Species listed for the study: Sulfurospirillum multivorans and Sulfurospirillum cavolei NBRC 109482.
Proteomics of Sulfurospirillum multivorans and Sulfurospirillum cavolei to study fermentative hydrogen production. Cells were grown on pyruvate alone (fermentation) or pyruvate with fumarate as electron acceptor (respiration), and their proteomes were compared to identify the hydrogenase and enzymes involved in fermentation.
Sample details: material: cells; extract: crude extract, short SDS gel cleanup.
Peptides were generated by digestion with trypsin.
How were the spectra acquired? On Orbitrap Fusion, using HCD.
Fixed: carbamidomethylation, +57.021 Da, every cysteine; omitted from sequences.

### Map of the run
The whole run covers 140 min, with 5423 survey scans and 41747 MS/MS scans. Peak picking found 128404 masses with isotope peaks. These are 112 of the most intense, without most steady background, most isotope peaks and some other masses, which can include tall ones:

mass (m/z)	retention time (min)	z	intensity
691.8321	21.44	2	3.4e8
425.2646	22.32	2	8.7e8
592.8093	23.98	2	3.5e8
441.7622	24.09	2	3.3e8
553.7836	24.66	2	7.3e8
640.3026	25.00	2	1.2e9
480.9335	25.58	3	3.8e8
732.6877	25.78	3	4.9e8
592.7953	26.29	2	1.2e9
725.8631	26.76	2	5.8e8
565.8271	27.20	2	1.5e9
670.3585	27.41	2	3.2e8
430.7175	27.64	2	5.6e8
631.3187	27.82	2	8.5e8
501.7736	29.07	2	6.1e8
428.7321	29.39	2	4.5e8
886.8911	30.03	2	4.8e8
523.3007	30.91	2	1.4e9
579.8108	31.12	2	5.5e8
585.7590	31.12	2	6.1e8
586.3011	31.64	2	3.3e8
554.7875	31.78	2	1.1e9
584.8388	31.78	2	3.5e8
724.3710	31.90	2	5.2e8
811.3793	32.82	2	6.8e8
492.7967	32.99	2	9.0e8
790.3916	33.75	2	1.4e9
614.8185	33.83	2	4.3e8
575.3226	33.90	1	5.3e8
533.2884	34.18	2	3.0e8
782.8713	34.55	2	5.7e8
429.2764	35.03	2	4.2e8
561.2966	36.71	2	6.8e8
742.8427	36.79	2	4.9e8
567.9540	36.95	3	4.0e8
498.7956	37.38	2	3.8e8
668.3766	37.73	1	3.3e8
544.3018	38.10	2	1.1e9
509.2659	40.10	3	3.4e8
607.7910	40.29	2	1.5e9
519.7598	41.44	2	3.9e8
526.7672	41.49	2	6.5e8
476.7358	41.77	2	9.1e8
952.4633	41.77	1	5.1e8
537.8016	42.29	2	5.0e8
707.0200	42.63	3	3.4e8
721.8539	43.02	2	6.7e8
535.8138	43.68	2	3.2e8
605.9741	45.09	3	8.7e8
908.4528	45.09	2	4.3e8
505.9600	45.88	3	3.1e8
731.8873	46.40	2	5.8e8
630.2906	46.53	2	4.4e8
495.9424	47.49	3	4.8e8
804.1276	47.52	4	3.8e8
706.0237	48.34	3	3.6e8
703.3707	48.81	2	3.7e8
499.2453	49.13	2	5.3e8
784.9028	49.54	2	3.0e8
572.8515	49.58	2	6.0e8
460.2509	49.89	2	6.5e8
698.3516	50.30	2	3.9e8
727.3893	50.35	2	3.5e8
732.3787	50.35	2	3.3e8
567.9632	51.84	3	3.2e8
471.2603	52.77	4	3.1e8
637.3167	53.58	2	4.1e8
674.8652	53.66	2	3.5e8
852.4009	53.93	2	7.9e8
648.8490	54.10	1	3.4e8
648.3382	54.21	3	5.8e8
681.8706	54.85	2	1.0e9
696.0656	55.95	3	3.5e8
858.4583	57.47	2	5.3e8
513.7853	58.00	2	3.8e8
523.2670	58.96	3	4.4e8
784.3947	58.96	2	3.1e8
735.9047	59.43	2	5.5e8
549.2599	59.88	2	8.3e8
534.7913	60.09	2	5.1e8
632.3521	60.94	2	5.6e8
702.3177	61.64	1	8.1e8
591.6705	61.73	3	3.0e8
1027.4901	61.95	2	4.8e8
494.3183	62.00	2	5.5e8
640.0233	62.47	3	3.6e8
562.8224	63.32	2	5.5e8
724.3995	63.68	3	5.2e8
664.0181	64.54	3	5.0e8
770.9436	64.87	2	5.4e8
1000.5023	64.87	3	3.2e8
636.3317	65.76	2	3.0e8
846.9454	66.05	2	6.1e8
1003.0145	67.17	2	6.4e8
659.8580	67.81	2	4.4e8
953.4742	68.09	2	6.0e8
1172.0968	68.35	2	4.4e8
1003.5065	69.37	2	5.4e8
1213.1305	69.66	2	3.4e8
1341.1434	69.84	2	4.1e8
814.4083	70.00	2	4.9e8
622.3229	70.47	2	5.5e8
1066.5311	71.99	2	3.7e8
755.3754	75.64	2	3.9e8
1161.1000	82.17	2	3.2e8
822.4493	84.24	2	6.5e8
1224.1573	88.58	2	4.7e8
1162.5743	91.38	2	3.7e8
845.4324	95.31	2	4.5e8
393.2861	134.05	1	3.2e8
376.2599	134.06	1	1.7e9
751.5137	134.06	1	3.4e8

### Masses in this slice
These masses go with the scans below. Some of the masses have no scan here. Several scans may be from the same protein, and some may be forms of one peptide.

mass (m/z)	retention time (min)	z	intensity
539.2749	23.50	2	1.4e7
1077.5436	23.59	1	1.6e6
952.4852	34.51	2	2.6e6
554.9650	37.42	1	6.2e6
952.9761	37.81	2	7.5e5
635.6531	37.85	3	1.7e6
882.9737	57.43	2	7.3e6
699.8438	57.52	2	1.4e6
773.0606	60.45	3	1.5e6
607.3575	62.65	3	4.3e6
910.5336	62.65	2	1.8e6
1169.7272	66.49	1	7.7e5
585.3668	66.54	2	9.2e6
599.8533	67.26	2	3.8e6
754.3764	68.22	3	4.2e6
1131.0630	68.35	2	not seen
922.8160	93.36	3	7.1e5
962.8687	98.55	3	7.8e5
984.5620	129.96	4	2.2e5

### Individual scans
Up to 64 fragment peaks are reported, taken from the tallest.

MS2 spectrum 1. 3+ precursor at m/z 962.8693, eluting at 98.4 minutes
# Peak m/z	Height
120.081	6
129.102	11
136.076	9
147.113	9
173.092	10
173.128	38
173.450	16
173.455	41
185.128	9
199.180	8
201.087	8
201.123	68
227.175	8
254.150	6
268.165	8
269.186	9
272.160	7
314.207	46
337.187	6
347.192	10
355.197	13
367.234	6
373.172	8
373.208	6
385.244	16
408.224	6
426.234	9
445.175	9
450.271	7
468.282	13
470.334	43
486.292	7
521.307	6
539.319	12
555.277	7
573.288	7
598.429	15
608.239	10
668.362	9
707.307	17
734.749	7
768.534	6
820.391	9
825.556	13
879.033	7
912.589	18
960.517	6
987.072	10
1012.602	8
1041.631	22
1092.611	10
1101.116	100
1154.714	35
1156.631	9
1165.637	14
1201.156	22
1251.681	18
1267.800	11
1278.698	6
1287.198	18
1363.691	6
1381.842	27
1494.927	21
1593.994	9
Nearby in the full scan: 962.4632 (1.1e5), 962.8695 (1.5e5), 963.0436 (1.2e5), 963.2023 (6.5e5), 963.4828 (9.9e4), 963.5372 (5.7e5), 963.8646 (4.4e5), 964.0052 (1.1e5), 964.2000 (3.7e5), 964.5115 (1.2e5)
Sequences that fit:
  SLIATAEPMSEYVLNILESGGIKPLIK (99%)
Peak annotations: 1101.116 (y20^2+) | 201.123 (b2) | 314.207 (b3) | 470.334 (y4) | 173.128 (a2) | 1154.714 (y11) | 1381.842 (y13) | 1041.631 (y10) | 1201.156 (y22^2+) | 1494.927 (y14) | 912.589 (y9) | 1251.681 (y23^2+) | 1287.198 (y24^2+) | 707.307 (int(PMSEYV)) | 385.244 (b4) | 598.429 (y5) | 1165.637 (y21^2+) | 468.282 (b5-18) | 825.556 (y8) | 539.319 (b6-18) | 129.102 (y1-18) | 1267.800 (y12) | 1092.611 (y20-17^2+) | 608.239 (int(PMSEY)) | 173.092 (int(AT)) | 987.072 (y18^2+) | 136.076 (immonium Y) | 1593.994 (y15) | 147.113 (y1) | 185.128 (int(IA)) | 668.362 (b7-18) | 445.175 (int(EPMS)) | 1156.631 (y21-18^2+) | 227.175 (int(LI)) | 373.172 (int(ATAE)) | 199.180 (int(LI-28)) | 201.087 (int(AE)) | 486.292 (b5) | 879.033 (y16^2+) | 367.234 (b4-18) | 768.534 (y7)

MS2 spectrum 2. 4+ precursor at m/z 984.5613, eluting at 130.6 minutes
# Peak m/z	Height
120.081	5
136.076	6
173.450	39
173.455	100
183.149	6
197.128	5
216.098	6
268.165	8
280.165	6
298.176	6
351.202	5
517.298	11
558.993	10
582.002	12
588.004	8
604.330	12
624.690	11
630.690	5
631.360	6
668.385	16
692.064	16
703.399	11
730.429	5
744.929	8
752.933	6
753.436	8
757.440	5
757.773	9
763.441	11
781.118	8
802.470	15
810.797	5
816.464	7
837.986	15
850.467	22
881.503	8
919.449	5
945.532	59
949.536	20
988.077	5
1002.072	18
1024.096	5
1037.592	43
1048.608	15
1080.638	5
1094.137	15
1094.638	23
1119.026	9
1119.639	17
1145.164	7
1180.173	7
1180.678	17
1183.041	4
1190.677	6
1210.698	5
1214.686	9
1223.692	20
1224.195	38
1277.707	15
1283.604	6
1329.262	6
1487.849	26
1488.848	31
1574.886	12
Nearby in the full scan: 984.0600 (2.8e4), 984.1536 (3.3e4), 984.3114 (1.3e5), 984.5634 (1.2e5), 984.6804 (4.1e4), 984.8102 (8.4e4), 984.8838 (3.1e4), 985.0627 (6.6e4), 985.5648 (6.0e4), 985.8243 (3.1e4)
Sequences that fit: unidentified

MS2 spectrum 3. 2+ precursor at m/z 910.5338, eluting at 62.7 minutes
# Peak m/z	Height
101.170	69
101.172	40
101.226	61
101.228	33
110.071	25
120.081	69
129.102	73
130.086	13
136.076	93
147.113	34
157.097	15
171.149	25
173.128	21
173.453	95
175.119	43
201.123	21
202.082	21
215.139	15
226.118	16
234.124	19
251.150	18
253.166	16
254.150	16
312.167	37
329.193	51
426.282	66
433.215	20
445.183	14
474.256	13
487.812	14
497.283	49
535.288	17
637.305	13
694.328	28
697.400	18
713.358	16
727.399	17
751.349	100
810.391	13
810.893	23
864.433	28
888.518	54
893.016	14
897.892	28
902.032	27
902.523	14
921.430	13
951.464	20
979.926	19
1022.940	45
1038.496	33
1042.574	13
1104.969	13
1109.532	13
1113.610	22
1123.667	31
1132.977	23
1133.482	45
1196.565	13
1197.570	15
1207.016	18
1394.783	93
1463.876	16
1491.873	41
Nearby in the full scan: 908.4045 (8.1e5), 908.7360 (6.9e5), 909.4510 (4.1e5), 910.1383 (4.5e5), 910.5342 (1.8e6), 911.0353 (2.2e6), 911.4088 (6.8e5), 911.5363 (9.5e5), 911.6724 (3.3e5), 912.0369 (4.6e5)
Sequences that fit:
  GVLRPAIATIMPTAVPGR (90%)
Peak annotations: 1394.783 (y14) | 129.102 (a2) | 426.282 (b4) | 329.193 (y3) | 175.119 (y1) | 1491.873 (b15) | 312.167 (y3-17) | 1123.667 (b11) | 1113.610 (y11) | 697.400 (y7) | 1463.876 (a15) | 254.150 (int(VPG)) | 157.097 (b2) | 487.812 (b10-18^2+) | 1042.574 (y10)

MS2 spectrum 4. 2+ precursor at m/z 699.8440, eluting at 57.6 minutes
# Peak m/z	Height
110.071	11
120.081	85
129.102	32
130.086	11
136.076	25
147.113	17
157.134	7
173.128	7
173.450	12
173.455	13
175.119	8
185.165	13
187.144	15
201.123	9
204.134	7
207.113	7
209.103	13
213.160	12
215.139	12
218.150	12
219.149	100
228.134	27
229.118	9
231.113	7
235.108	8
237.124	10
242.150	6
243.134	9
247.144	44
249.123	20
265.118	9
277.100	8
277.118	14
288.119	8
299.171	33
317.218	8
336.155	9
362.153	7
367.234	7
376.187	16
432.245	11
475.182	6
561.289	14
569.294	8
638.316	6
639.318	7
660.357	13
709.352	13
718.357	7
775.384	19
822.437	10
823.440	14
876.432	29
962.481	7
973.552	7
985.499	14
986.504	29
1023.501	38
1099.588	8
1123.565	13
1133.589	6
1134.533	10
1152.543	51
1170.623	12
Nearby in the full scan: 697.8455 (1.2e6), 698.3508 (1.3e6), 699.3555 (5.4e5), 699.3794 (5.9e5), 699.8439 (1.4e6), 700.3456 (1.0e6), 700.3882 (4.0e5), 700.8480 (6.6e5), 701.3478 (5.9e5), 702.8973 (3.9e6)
Sequences that fit:
  FVEFTDVEDVAK (99%)
Peak annotations: 219.149 (a2) | 120.081 (immonium F) | 1152.543 (y10) | 247.144 (b2) | 1023.501 (y9) | 129.102 (y1-18) | 876.432 (y8) | 249.123 (int(FT)) | 775.384 (y7) | 147.113 (y1) | 376.187 (b3) | 277.118 (int(EF)) | 561.289 (y5) | 660.357 (y6) | 218.150 (y2) | 130.086 (y1-17) | 432.245 (y4) | 1134.533 (y10-18) | 201.123 (y2-17) | 229.118 (int(VE)) | 317.218 (y3) | 231.113 (int(FT-18))
Likely interfering peptide: INALYLAYQEAK [z=2] - 228.134 (b2) | 299.171 (b3) | 638.316 (y5) | 709.352 (y6) | 822.437 (y7) | 985.499 (y8)

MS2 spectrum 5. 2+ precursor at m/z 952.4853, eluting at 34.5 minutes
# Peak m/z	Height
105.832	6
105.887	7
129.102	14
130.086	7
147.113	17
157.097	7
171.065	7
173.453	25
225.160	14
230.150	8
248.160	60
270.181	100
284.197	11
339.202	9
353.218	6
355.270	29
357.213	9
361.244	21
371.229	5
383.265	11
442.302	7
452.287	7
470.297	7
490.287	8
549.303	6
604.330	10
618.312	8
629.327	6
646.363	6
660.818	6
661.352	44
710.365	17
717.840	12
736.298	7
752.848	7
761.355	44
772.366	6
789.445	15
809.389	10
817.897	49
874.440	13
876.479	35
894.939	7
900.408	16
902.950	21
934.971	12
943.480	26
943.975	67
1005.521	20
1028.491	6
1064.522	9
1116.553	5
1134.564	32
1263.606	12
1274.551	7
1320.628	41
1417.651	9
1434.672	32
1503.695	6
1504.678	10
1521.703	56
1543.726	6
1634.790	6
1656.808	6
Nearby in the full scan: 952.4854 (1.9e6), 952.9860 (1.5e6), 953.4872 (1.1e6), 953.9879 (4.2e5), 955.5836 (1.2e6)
Sequences that fit:
  VGLLSNGEEESKGNEITK (99%)
Peak annotations: 270.181 (b3) | 943.975 (p-17^2+) | 248.160 (y2) | 1521.703 (y14) | 817.897 (y15^2+) | 661.352 (y6) | 761.355 (y14^2+) | 1320.628 (y12) | 876.479 (y8) | 1134.564 (y10) | 1434.672 (y13) | 355.270 (a4) | 943.480 (p-18^2+) | 902.950 (y17^2+) | 361.244 (y3) | 1005.521 (y9) | 147.113 (y1) | 789.445 (y7) | 129.102 (a2) | 874.440 (y16^2+) | 1263.606 (y11) | 717.840 (y13^2+) | 383.265 (b4) | 284.197 (int(GLL)) | 1504.678 (y14-17) | 809.389 (y15-17^2+) | 604.330 (y5) | 1417.651 (y13-17) | 230.150 (y2-18) | 490.287 (y4) | 470.297 (b5) | 752.848 (y14-17^2+) | 452.287 (b5-18) | 157.097 (b2) | 442.302 (a5) | 130.086 (y1-17) | 772.366 (b15^2+) | 1543.726 (b15) | 660.818 (y12^2+) | 1634.790 (y15) | 1656.808 (b16) | 1028.491 (b10) | 1503.695 (y14-18) | 371.229 (int(GLLS)) | 1116.553 (y10-18)

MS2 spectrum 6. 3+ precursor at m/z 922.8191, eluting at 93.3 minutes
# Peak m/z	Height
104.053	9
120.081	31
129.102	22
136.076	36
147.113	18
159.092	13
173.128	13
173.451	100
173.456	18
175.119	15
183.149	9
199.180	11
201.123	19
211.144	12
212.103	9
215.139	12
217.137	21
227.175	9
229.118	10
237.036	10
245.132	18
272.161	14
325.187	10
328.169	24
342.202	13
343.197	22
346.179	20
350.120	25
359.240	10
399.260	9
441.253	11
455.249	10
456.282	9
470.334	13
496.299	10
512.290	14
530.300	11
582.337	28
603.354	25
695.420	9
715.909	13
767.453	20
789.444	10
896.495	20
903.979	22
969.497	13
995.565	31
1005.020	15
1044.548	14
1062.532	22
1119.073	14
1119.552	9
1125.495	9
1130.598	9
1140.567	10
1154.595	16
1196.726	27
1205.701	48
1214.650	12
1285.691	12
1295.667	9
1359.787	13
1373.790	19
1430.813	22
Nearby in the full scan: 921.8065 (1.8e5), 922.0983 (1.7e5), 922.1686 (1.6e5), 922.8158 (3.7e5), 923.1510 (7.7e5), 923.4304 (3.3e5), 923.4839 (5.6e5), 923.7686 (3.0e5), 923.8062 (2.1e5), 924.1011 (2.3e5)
Sequences that fit:
  MLTIAIDAMGGDFGPAPIVEGTLHALR (99%)
Peak annotations: 1205.701 (y11) | 995.565 (y9) | 120.081 (immonium F) | 603.354 (y11^2+) | 328.169 (b3-18) | 1062.532 (y21^2+) | 903.979 (y18^2+) | 1430.813 (y14) | 217.137 (a2) | 896.495 (y8) | 346.179 (b3) | 767.453 (y7) | 201.123 (int(ID-28)) | 1373.790 (y13) | 245.132 (b2) | 1154.595 (y23^2+) | 1005.020 (y20^2+) | 175.119 (y1) | 1119.073 (y22^2+) | 272.161 (int(GTL)) | 512.290 (b5-18) | 342.202 (int(IVE)) | 969.497 (y19^2+) | 715.909 (y14^2+) | 211.144 (int(PI)) | 215.139 (int(LT)) | 441.253 (b4-18) | 530.300 (b5) | 496.299 (y4) | 359.240 (y3) | 229.118 (int(ID)) | 789.444 (y15^2+) | 399.260 (int(LTIA)) | 104.053 (immonium M) | 183.149 (int(PI-28))

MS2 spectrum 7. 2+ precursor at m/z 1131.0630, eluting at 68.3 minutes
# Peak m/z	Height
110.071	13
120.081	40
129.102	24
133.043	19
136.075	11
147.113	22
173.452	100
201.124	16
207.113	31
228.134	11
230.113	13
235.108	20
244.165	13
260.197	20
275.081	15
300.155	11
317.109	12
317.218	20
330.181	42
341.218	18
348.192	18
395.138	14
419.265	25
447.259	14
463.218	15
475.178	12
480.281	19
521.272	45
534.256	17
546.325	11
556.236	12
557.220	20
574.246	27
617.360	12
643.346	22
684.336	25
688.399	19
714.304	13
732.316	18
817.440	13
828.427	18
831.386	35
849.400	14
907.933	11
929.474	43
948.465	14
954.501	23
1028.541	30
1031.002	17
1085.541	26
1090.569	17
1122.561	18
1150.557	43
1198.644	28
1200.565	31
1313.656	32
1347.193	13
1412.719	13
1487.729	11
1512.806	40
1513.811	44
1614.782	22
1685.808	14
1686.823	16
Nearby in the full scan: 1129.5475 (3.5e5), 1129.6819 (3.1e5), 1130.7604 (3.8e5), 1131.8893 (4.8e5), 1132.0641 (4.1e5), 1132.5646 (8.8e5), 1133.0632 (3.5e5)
Sequences that fit:
  ISFVEASDVLDMHEAATNALK (99%)
Peak annotations: 330.181 (b3-18) | 120.081 (immonium F) | 831.386 (b8-18) | 1313.656 (y12) | 1200.565 (y11) | 1085.541 (y10) | 419.265 (a4) | 129.102 (y1-18) | 954.501 (y9) | 147.113 (y1) | 1614.782 (y15) | 260.197 (y2) | 688.399 (y7) | 348.192 (b3) | 1031.002 (y19^2+) | 201.124 (b2) | 1686.823 (y16 isotope) | 463.218 (int(SFVE)) | 849.400 (b8) | 447.259 (b4) | 948.465 (b9) | 1685.808 (y16) | 817.440 (y8) | 1412.719 (y13) | 110.071 (immonium H) | 617.360 (y6) | 907.933 (y17^2+) | 546.325 (y5) | 300.155 (int(VEA))

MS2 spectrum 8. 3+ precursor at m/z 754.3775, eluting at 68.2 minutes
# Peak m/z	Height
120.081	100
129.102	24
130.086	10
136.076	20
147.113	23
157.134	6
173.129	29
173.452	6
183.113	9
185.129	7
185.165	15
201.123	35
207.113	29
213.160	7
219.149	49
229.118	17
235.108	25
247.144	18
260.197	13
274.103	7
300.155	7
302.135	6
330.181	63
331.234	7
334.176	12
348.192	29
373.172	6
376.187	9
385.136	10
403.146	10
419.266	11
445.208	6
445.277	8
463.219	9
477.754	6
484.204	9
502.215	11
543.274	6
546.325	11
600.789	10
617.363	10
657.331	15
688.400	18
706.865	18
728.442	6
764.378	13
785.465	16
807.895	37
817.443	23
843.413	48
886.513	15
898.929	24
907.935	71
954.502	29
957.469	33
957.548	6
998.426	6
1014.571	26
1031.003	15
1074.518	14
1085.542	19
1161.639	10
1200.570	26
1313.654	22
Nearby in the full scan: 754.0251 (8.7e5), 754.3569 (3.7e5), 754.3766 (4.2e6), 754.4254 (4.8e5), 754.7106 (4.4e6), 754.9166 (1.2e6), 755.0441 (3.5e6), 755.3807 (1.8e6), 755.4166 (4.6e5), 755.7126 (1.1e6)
The same neutral mass as scan 7, in a different charge state and at about the same time. Shared peaks include scan 7's y7, y8, y9, y10, y11, y12, y17^2+ and y19^2+.
Sequences that fit:
  ISFVEASDVLDMHEAATNALK (99%)
Peak annotations: 120.081 (immonium F) | 907.935 (y17^2+) | 330.181 (b3-18) | 219.149 (int(FV-28)) | 843.413 (y16^2+) | 807.895 (y15^2+) | 201.123 (b2) | 957.469 (y18^2+) | 207.113 (int(SF-28)) | 173.129 (a2) | 348.192 (b3) | 954.502 (y9) | 1200.570 (y11) | 235.108 (int(SF)) | 129.102 (y1-18) | 898.929 (y17-18^2+) | 817.443 (y8) | 147.113 (y1) | 1313.654 (y12) | 1085.542 (y10) | 247.144 (int(FV)) | 688.400 (y7) | 706.865 (y13^2+) | 229.118 (int(VE)) | 1031.003 (y19^2+) | 185.165 (int(VL-28)) | 657.331 (y12^2+) | 1074.518 (y20^2+) | 764.378 (y14^2+) | 260.197 (y2) | 334.176 (int(SFV)) | 546.325 (y5) | 617.363 (y6) | 600.789 (y11^2+) | 130.086 (y1-17) | 403.146 (int(EASD)) | 183.113 (b2-18) | 463.219 (int(SFVE)) | 376.187 (int(FVE)) | 445.277 (y4) | 331.234 (y3) | 185.129 (int(AL)) | 300.155 (int(VEA)) | 213.160 (int(VL)) | 274.103 (int(ASD)) | 373.172 (int(ASDV)) | 477.754 (y9^2+) | 543.274 (y10^2+) | 157.134 (int(AL-28)) | 302.135 (int(SDV))

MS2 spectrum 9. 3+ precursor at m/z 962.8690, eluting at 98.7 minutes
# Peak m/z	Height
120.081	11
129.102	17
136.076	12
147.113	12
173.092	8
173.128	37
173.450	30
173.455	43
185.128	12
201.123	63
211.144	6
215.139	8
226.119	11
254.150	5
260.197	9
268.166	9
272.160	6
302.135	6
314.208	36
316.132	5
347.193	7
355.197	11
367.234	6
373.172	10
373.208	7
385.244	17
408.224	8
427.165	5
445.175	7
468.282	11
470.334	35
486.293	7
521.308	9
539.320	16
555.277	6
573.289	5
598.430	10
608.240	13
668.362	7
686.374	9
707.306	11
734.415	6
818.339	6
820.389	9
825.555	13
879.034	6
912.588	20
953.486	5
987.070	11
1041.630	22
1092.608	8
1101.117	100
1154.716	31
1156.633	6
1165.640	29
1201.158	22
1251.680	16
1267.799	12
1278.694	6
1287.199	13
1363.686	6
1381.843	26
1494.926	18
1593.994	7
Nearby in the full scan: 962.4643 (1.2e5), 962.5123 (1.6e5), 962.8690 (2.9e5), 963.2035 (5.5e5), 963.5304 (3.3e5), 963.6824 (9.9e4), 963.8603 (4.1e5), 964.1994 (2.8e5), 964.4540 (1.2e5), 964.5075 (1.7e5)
The same precursor as scan 1 and at about the same time. Recurring here: scan 1's y15, y16^2+, y18^2+, y20^2+, y21^2+, y22^2+, y23^2+ and y24^2+.
Sequences that fit:
  SLIATAEPMSEYVLNILESGGIKPLIK (99%)
Peak annotations: 1101.117 (y20^2+) | 201.123 (b2) | 173.128 (a2) | 314.208 (b3) | 470.334 (y4) | 1154.716 (y11) | 1165.640 (y21^2+) | 1381.843 (y13) | 1041.630 (y10) | 1201.158 (y22^2+) | 912.588 (y9) | 1494.926 (y14) | 385.244 (b4) | 129.102 (y1-18) | 1251.680 (y23^2+) | 539.320 (b6-18) | 1287.199 (y24^2+) | 825.555 (y8) | 608.240 (int(PMSEY)) | 1267.799 (y12) | 136.076 (immonium Y) | 147.113 (y1) | 185.128 (int(IA)) | 468.282 (b5-18) | 707.306 (int(PMSEYV)) | 987.070 (y18^2+) | 598.430 (y5) | 373.172 (int(ATAE)) | 686.374 (b7) | 260.197 (y2) | 173.092 (int(AT)) | 1092.608 (y20-17^2+) | 1593.994 (y15) | 486.293 (b5) | 668.362 (b7-18) | 445.175 (int(EPMS)) | 1278.694 (y24-17^2+) | 211.144 (int(PL)) | 367.234 (b4-18) | 879.034 (y16^2+) | 1156.633 (y21-18^2+) | 302.135 (int(TAE)) | 316.132 (int(PMS))

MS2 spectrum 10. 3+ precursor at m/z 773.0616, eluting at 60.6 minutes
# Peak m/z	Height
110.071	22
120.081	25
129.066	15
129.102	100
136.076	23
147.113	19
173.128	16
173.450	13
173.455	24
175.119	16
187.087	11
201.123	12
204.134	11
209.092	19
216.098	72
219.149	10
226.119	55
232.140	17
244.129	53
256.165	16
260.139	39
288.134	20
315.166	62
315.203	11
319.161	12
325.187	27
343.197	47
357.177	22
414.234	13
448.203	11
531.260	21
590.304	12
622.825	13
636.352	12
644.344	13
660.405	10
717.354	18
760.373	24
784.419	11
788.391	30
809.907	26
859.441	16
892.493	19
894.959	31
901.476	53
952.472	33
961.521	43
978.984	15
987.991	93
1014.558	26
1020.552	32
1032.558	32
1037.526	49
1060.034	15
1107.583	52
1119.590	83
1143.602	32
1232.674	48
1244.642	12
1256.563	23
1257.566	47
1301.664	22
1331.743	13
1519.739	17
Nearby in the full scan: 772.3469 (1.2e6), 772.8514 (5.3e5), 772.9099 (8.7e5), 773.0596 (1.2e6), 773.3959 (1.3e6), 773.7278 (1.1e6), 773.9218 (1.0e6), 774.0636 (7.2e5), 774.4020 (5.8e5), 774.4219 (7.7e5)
Sequences that fit:
  DKVADAVVSMGHSGATMSLATLR (99%)
Peak annotations: 987.991 (y20^2+) | 216.098 (int(SGA)) | 226.119 (b2-18) | 244.129 (b2) | 1107.583 (y11) | 1037.526 (y21^2+) | 343.197 (b3) | 952.472 (y19^2+) | 1020.552 (y10) | 894.959 (y18^2+) | 325.187 (b3-18) | 809.907 (y16^2+) | 760.373 (y15^2+) | 110.071 (immonium H) | 1301.664 (y13) | 357.177 (int(VADA)) | 892.493 (y8) | 1519.739 (y15) | 175.119 (y1) | 859.441 (y17^2+) | 978.984 (y20-18^2+) | 622.825 (y12^2+) | 414.234 (b4) | 1244.642 (y12) | 315.203 (a3) | 660.405 (y6)

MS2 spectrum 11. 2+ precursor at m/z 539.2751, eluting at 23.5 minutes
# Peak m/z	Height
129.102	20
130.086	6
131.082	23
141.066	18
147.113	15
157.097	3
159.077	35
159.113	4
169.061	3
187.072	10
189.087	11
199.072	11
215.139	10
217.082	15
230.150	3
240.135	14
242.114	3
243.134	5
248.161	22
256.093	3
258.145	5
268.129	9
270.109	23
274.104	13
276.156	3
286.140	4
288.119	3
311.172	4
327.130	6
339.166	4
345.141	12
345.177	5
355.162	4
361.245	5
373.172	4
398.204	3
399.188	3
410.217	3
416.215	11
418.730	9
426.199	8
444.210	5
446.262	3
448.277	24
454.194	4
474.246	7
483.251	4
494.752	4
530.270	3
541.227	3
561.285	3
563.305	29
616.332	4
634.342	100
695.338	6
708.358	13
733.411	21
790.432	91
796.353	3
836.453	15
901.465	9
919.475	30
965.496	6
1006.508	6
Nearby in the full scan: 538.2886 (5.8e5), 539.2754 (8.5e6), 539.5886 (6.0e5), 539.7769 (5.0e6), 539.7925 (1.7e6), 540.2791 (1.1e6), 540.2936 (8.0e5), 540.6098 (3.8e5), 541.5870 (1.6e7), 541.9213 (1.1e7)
Sequences that fit:
  ASEGVADSITK (99%)
Peak annotations: 634.342 (y6) | 790.432 (y8) | 159.077 (b2) | 919.475 (y9) | 563.305 (y5) | 448.277 (y4) | 131.082 (a2) | 270.109 (b3-18) | 248.161 (y2) | 733.411 (y7) | 129.102 (y1-18) | 141.066 (b2-18) | 147.113 (y1) | 217.082 (int(SE)) | 274.104 (int(SEG)) | 345.141 (b4) | 189.087 (int(SE-28)) | 199.072 (int(SE-18)) | 416.215 (a5) | 215.139 (int(IT)) | 187.072 (int(EG)) | 268.129 (int(EGV-18)) | 901.465 (y9-18) | 426.199 (b5-18) | 327.130 (b4-18) | 1006.508 (y10) | 130.086 (y1-17) | 361.245 (y3) | 444.210 (b5) | 373.172 (int(SEGV)) | 286.140 (int(EGV)) | 616.332 (y6-18) | 494.752 (y10-18^2+) | 230.150 (y2-18) | 256.093 (int(SEG-18)) | 530.270 (p-18^2+) | 288.119 (b3) | 169.061 (int(EG-18)) | 157.097 (int(GV))

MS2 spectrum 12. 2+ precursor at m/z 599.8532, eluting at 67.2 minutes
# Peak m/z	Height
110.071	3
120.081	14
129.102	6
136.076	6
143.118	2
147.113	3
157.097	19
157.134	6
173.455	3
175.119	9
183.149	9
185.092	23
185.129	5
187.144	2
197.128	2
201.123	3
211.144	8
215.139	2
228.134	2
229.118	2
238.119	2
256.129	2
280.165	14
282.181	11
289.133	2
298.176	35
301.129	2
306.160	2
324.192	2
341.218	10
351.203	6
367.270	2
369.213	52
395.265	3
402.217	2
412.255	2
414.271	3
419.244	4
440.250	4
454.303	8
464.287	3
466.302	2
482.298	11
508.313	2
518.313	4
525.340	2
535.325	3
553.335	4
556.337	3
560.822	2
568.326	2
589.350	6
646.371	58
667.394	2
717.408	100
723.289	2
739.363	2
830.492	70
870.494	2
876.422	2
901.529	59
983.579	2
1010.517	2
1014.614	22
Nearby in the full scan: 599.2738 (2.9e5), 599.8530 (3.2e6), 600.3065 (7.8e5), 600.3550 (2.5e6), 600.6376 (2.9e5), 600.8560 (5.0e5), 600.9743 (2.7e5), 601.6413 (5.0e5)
Sequences that fit:
  SPLAIAGAVLMR (99%)
Peak annotations: 717.408 (y7) | 830.492 (y8) | 901.529 (y9) | 646.371 (y6) | 369.213 (b4) | 298.176 (b3) | 185.092 (b2) | 1014.614 (y10) | 157.097 (a2) | 280.165 (b3-18) | 482.298 (b5) | 282.181 (int(PLA)) | 341.218 (a4) | 175.119 (y1) | 183.149 (int(PL-28)) | 454.303 (a5) | 211.144 (int(PL)) | 351.203 (b4-18) | 589.350 (y5) | 157.134 (int(LA-28)) | 185.129 (int(LA)) | 518.313 (y4) | 419.244 (y3) | 553.335 (b6) | 395.265 (int(PLAI)) | 464.287 (b5-18) | 556.337 (y11^2+) | 535.325 (b6-18) | 306.160 (y2) | 402.217 (y3-17) | 289.133 (y2-17) | 466.302 (int(PLAIA)) | 525.340 (a6) | 228.134 (int(GAV))

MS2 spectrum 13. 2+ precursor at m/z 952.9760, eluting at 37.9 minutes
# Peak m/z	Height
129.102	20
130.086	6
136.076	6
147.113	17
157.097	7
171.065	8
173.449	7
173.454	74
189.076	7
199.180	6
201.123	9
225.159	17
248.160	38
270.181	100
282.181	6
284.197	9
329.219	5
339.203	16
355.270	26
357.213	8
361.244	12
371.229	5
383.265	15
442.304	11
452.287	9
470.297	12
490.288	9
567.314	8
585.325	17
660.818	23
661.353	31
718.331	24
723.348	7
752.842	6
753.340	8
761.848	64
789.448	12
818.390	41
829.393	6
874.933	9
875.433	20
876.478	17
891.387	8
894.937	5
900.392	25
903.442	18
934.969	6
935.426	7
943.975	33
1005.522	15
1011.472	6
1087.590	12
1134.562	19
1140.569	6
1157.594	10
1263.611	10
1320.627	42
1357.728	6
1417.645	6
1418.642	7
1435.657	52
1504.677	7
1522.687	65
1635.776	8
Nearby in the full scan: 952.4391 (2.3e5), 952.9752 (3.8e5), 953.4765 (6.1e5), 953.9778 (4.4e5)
Compared with scan 5, this peptide measures about 0.98 Da heavier. The peaks in common include that scan's y6, y7, y8, y9, y10, y11, y12 and y12^2+. Shifted by that mass, divided by the ion's charge: that scan's y13 to 1435.657, y13^2+ to 718.331, y14 to 1522.687, y14^2+ to 761.848, y15 to 1635.776.
Sequences that fit:
  VGLLSN[+0.9840]GEEESKGNEITK (99%)
Peak annotations: 270.181 (b3) | 1522.687 (y14) | 761.848 (y14^2+) | 1435.657 (y13) | 1320.627 (y12) | 818.390 (y15^2+) | 248.160 (y2) | 943.975 (p-18^2+) | 661.353 (y6) | 355.270 (a4) | 718.331 (y13^2+) | 660.818 (y12^2+) | 129.102 (a2) | 1134.562 (y10) | 903.442 (y17^2+) | 147.113 (y1) | 585.325 (b6) | 876.478 (y8) | 383.265 (b4) | 1005.522 (y9) | 789.448 (y7) | 470.297 (b5) | 361.244 (y3) | 442.304 (a5) | 1263.611 (y11) | 284.197 (int(GLL)) | 874.933 (y16^2+) | 201.123 (int(LS)) | 490.288 (y4) | 452.287 (b5-18) | 567.314 (b6-18) | 753.340 (y14-17^2+) | 1635.776 (y15) | 1418.642 (y13-18 isotope) | 1504.677 (y14-18) | 157.097 (b2) | 1011.472 (b10-18) | 1417.645 (y13-18) | 752.842 (y14-18^2+) | 829.393 (b16^2+) | 130.086 (y1-17) | 894.937 (y17-17^2+) | 371.229 (int(GLLS))

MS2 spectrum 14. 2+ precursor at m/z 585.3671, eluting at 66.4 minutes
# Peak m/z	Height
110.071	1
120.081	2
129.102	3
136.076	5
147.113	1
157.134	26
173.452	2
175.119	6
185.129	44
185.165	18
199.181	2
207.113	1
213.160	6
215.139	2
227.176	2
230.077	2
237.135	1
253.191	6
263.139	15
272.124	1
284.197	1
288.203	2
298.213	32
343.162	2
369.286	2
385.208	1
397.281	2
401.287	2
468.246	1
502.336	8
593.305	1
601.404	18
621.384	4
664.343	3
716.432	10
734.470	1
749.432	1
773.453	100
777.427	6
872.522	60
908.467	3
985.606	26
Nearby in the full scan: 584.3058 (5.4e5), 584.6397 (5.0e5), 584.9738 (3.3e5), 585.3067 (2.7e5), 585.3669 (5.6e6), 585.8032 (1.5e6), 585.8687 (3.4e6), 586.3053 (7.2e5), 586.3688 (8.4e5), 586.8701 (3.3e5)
Sequences that fit:
  ALLVGDVTLLR (99%)
Peak annotations: 773.453 (y7) | 872.522 (y8) | 185.129 (b2) | 298.213 (b3) | 985.606 (y9) | 157.134 (a2) | 601.404 (y5) | 185.165 (int(LV-28)) | 716.432 (y6) | 502.336 (y4) | 213.160 (int(LV)) | 175.119 (y1) | 369.286 (a4) | 227.176 (int(LL)) | 401.287 (y3) | 215.139 (int(TL)) | 397.281 (b4) | 199.181 (int(LL-28)) | 288.203 (y2) | 385.208 (int(LVGD)) | 272.124 (int(VGD))

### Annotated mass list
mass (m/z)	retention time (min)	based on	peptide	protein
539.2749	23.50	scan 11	ASEGVADSITK	plsX
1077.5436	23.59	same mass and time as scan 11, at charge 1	ASEGVADSITK	plsX
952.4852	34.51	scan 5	VGLLSNGEEESKGNEITK	plsX
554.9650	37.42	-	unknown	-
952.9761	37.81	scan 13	VGLLSN[+0.9840]GEEESKGNEITK	plsX
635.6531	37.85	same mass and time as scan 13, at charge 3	VGLLSN[+0.9840]GEEESKGNEITK	plsX
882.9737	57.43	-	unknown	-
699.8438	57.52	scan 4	FVEFTDVEDVAK	leuD1
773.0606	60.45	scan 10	DKVADAVVSMGHSGATMSLATLR	plsX
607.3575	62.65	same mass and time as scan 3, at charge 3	GVLRPAIATIMPTAVPGR	plsX
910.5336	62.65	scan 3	GVLRPAIATIMPTAVPGR	plsX
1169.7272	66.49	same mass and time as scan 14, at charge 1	ALLVGDVTLLR	plsX
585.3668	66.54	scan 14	ALLVGDVTLLR	plsX
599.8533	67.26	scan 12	SPLAIAGAVLMR	plsX
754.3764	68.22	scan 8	ISFVEASDVLDMHEAATNALK	plsX
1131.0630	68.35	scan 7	ISFVEASDVLDMHEAATNALK	plsX
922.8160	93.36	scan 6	MLTIAIDAMGGDFGPAPIVEGTLHALR	plsX
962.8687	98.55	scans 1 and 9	SLIATAEPMSEYVLNILESGGIKPLIK	leuD1
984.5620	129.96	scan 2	unknown	-

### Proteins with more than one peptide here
- Scans 1, 4 and 9: 2 peptides of 3-isopropylmalate dehydratase small subunit (leuD1, A0AA86E123). These scans cover residues 26-37 and 134-160 of its 169 residues.
- Scans 3, 5, 6, 7, 8, 10, 11, 12, 13 and 14: 8 peptides of Phosphate acyltransferase (plsX, A0AA86AJB6). These scans cover residues 1-27, 33-43, 54-74, 89-111, 117-134, 174-191, 233-243 and 252-263 of its 330 residues.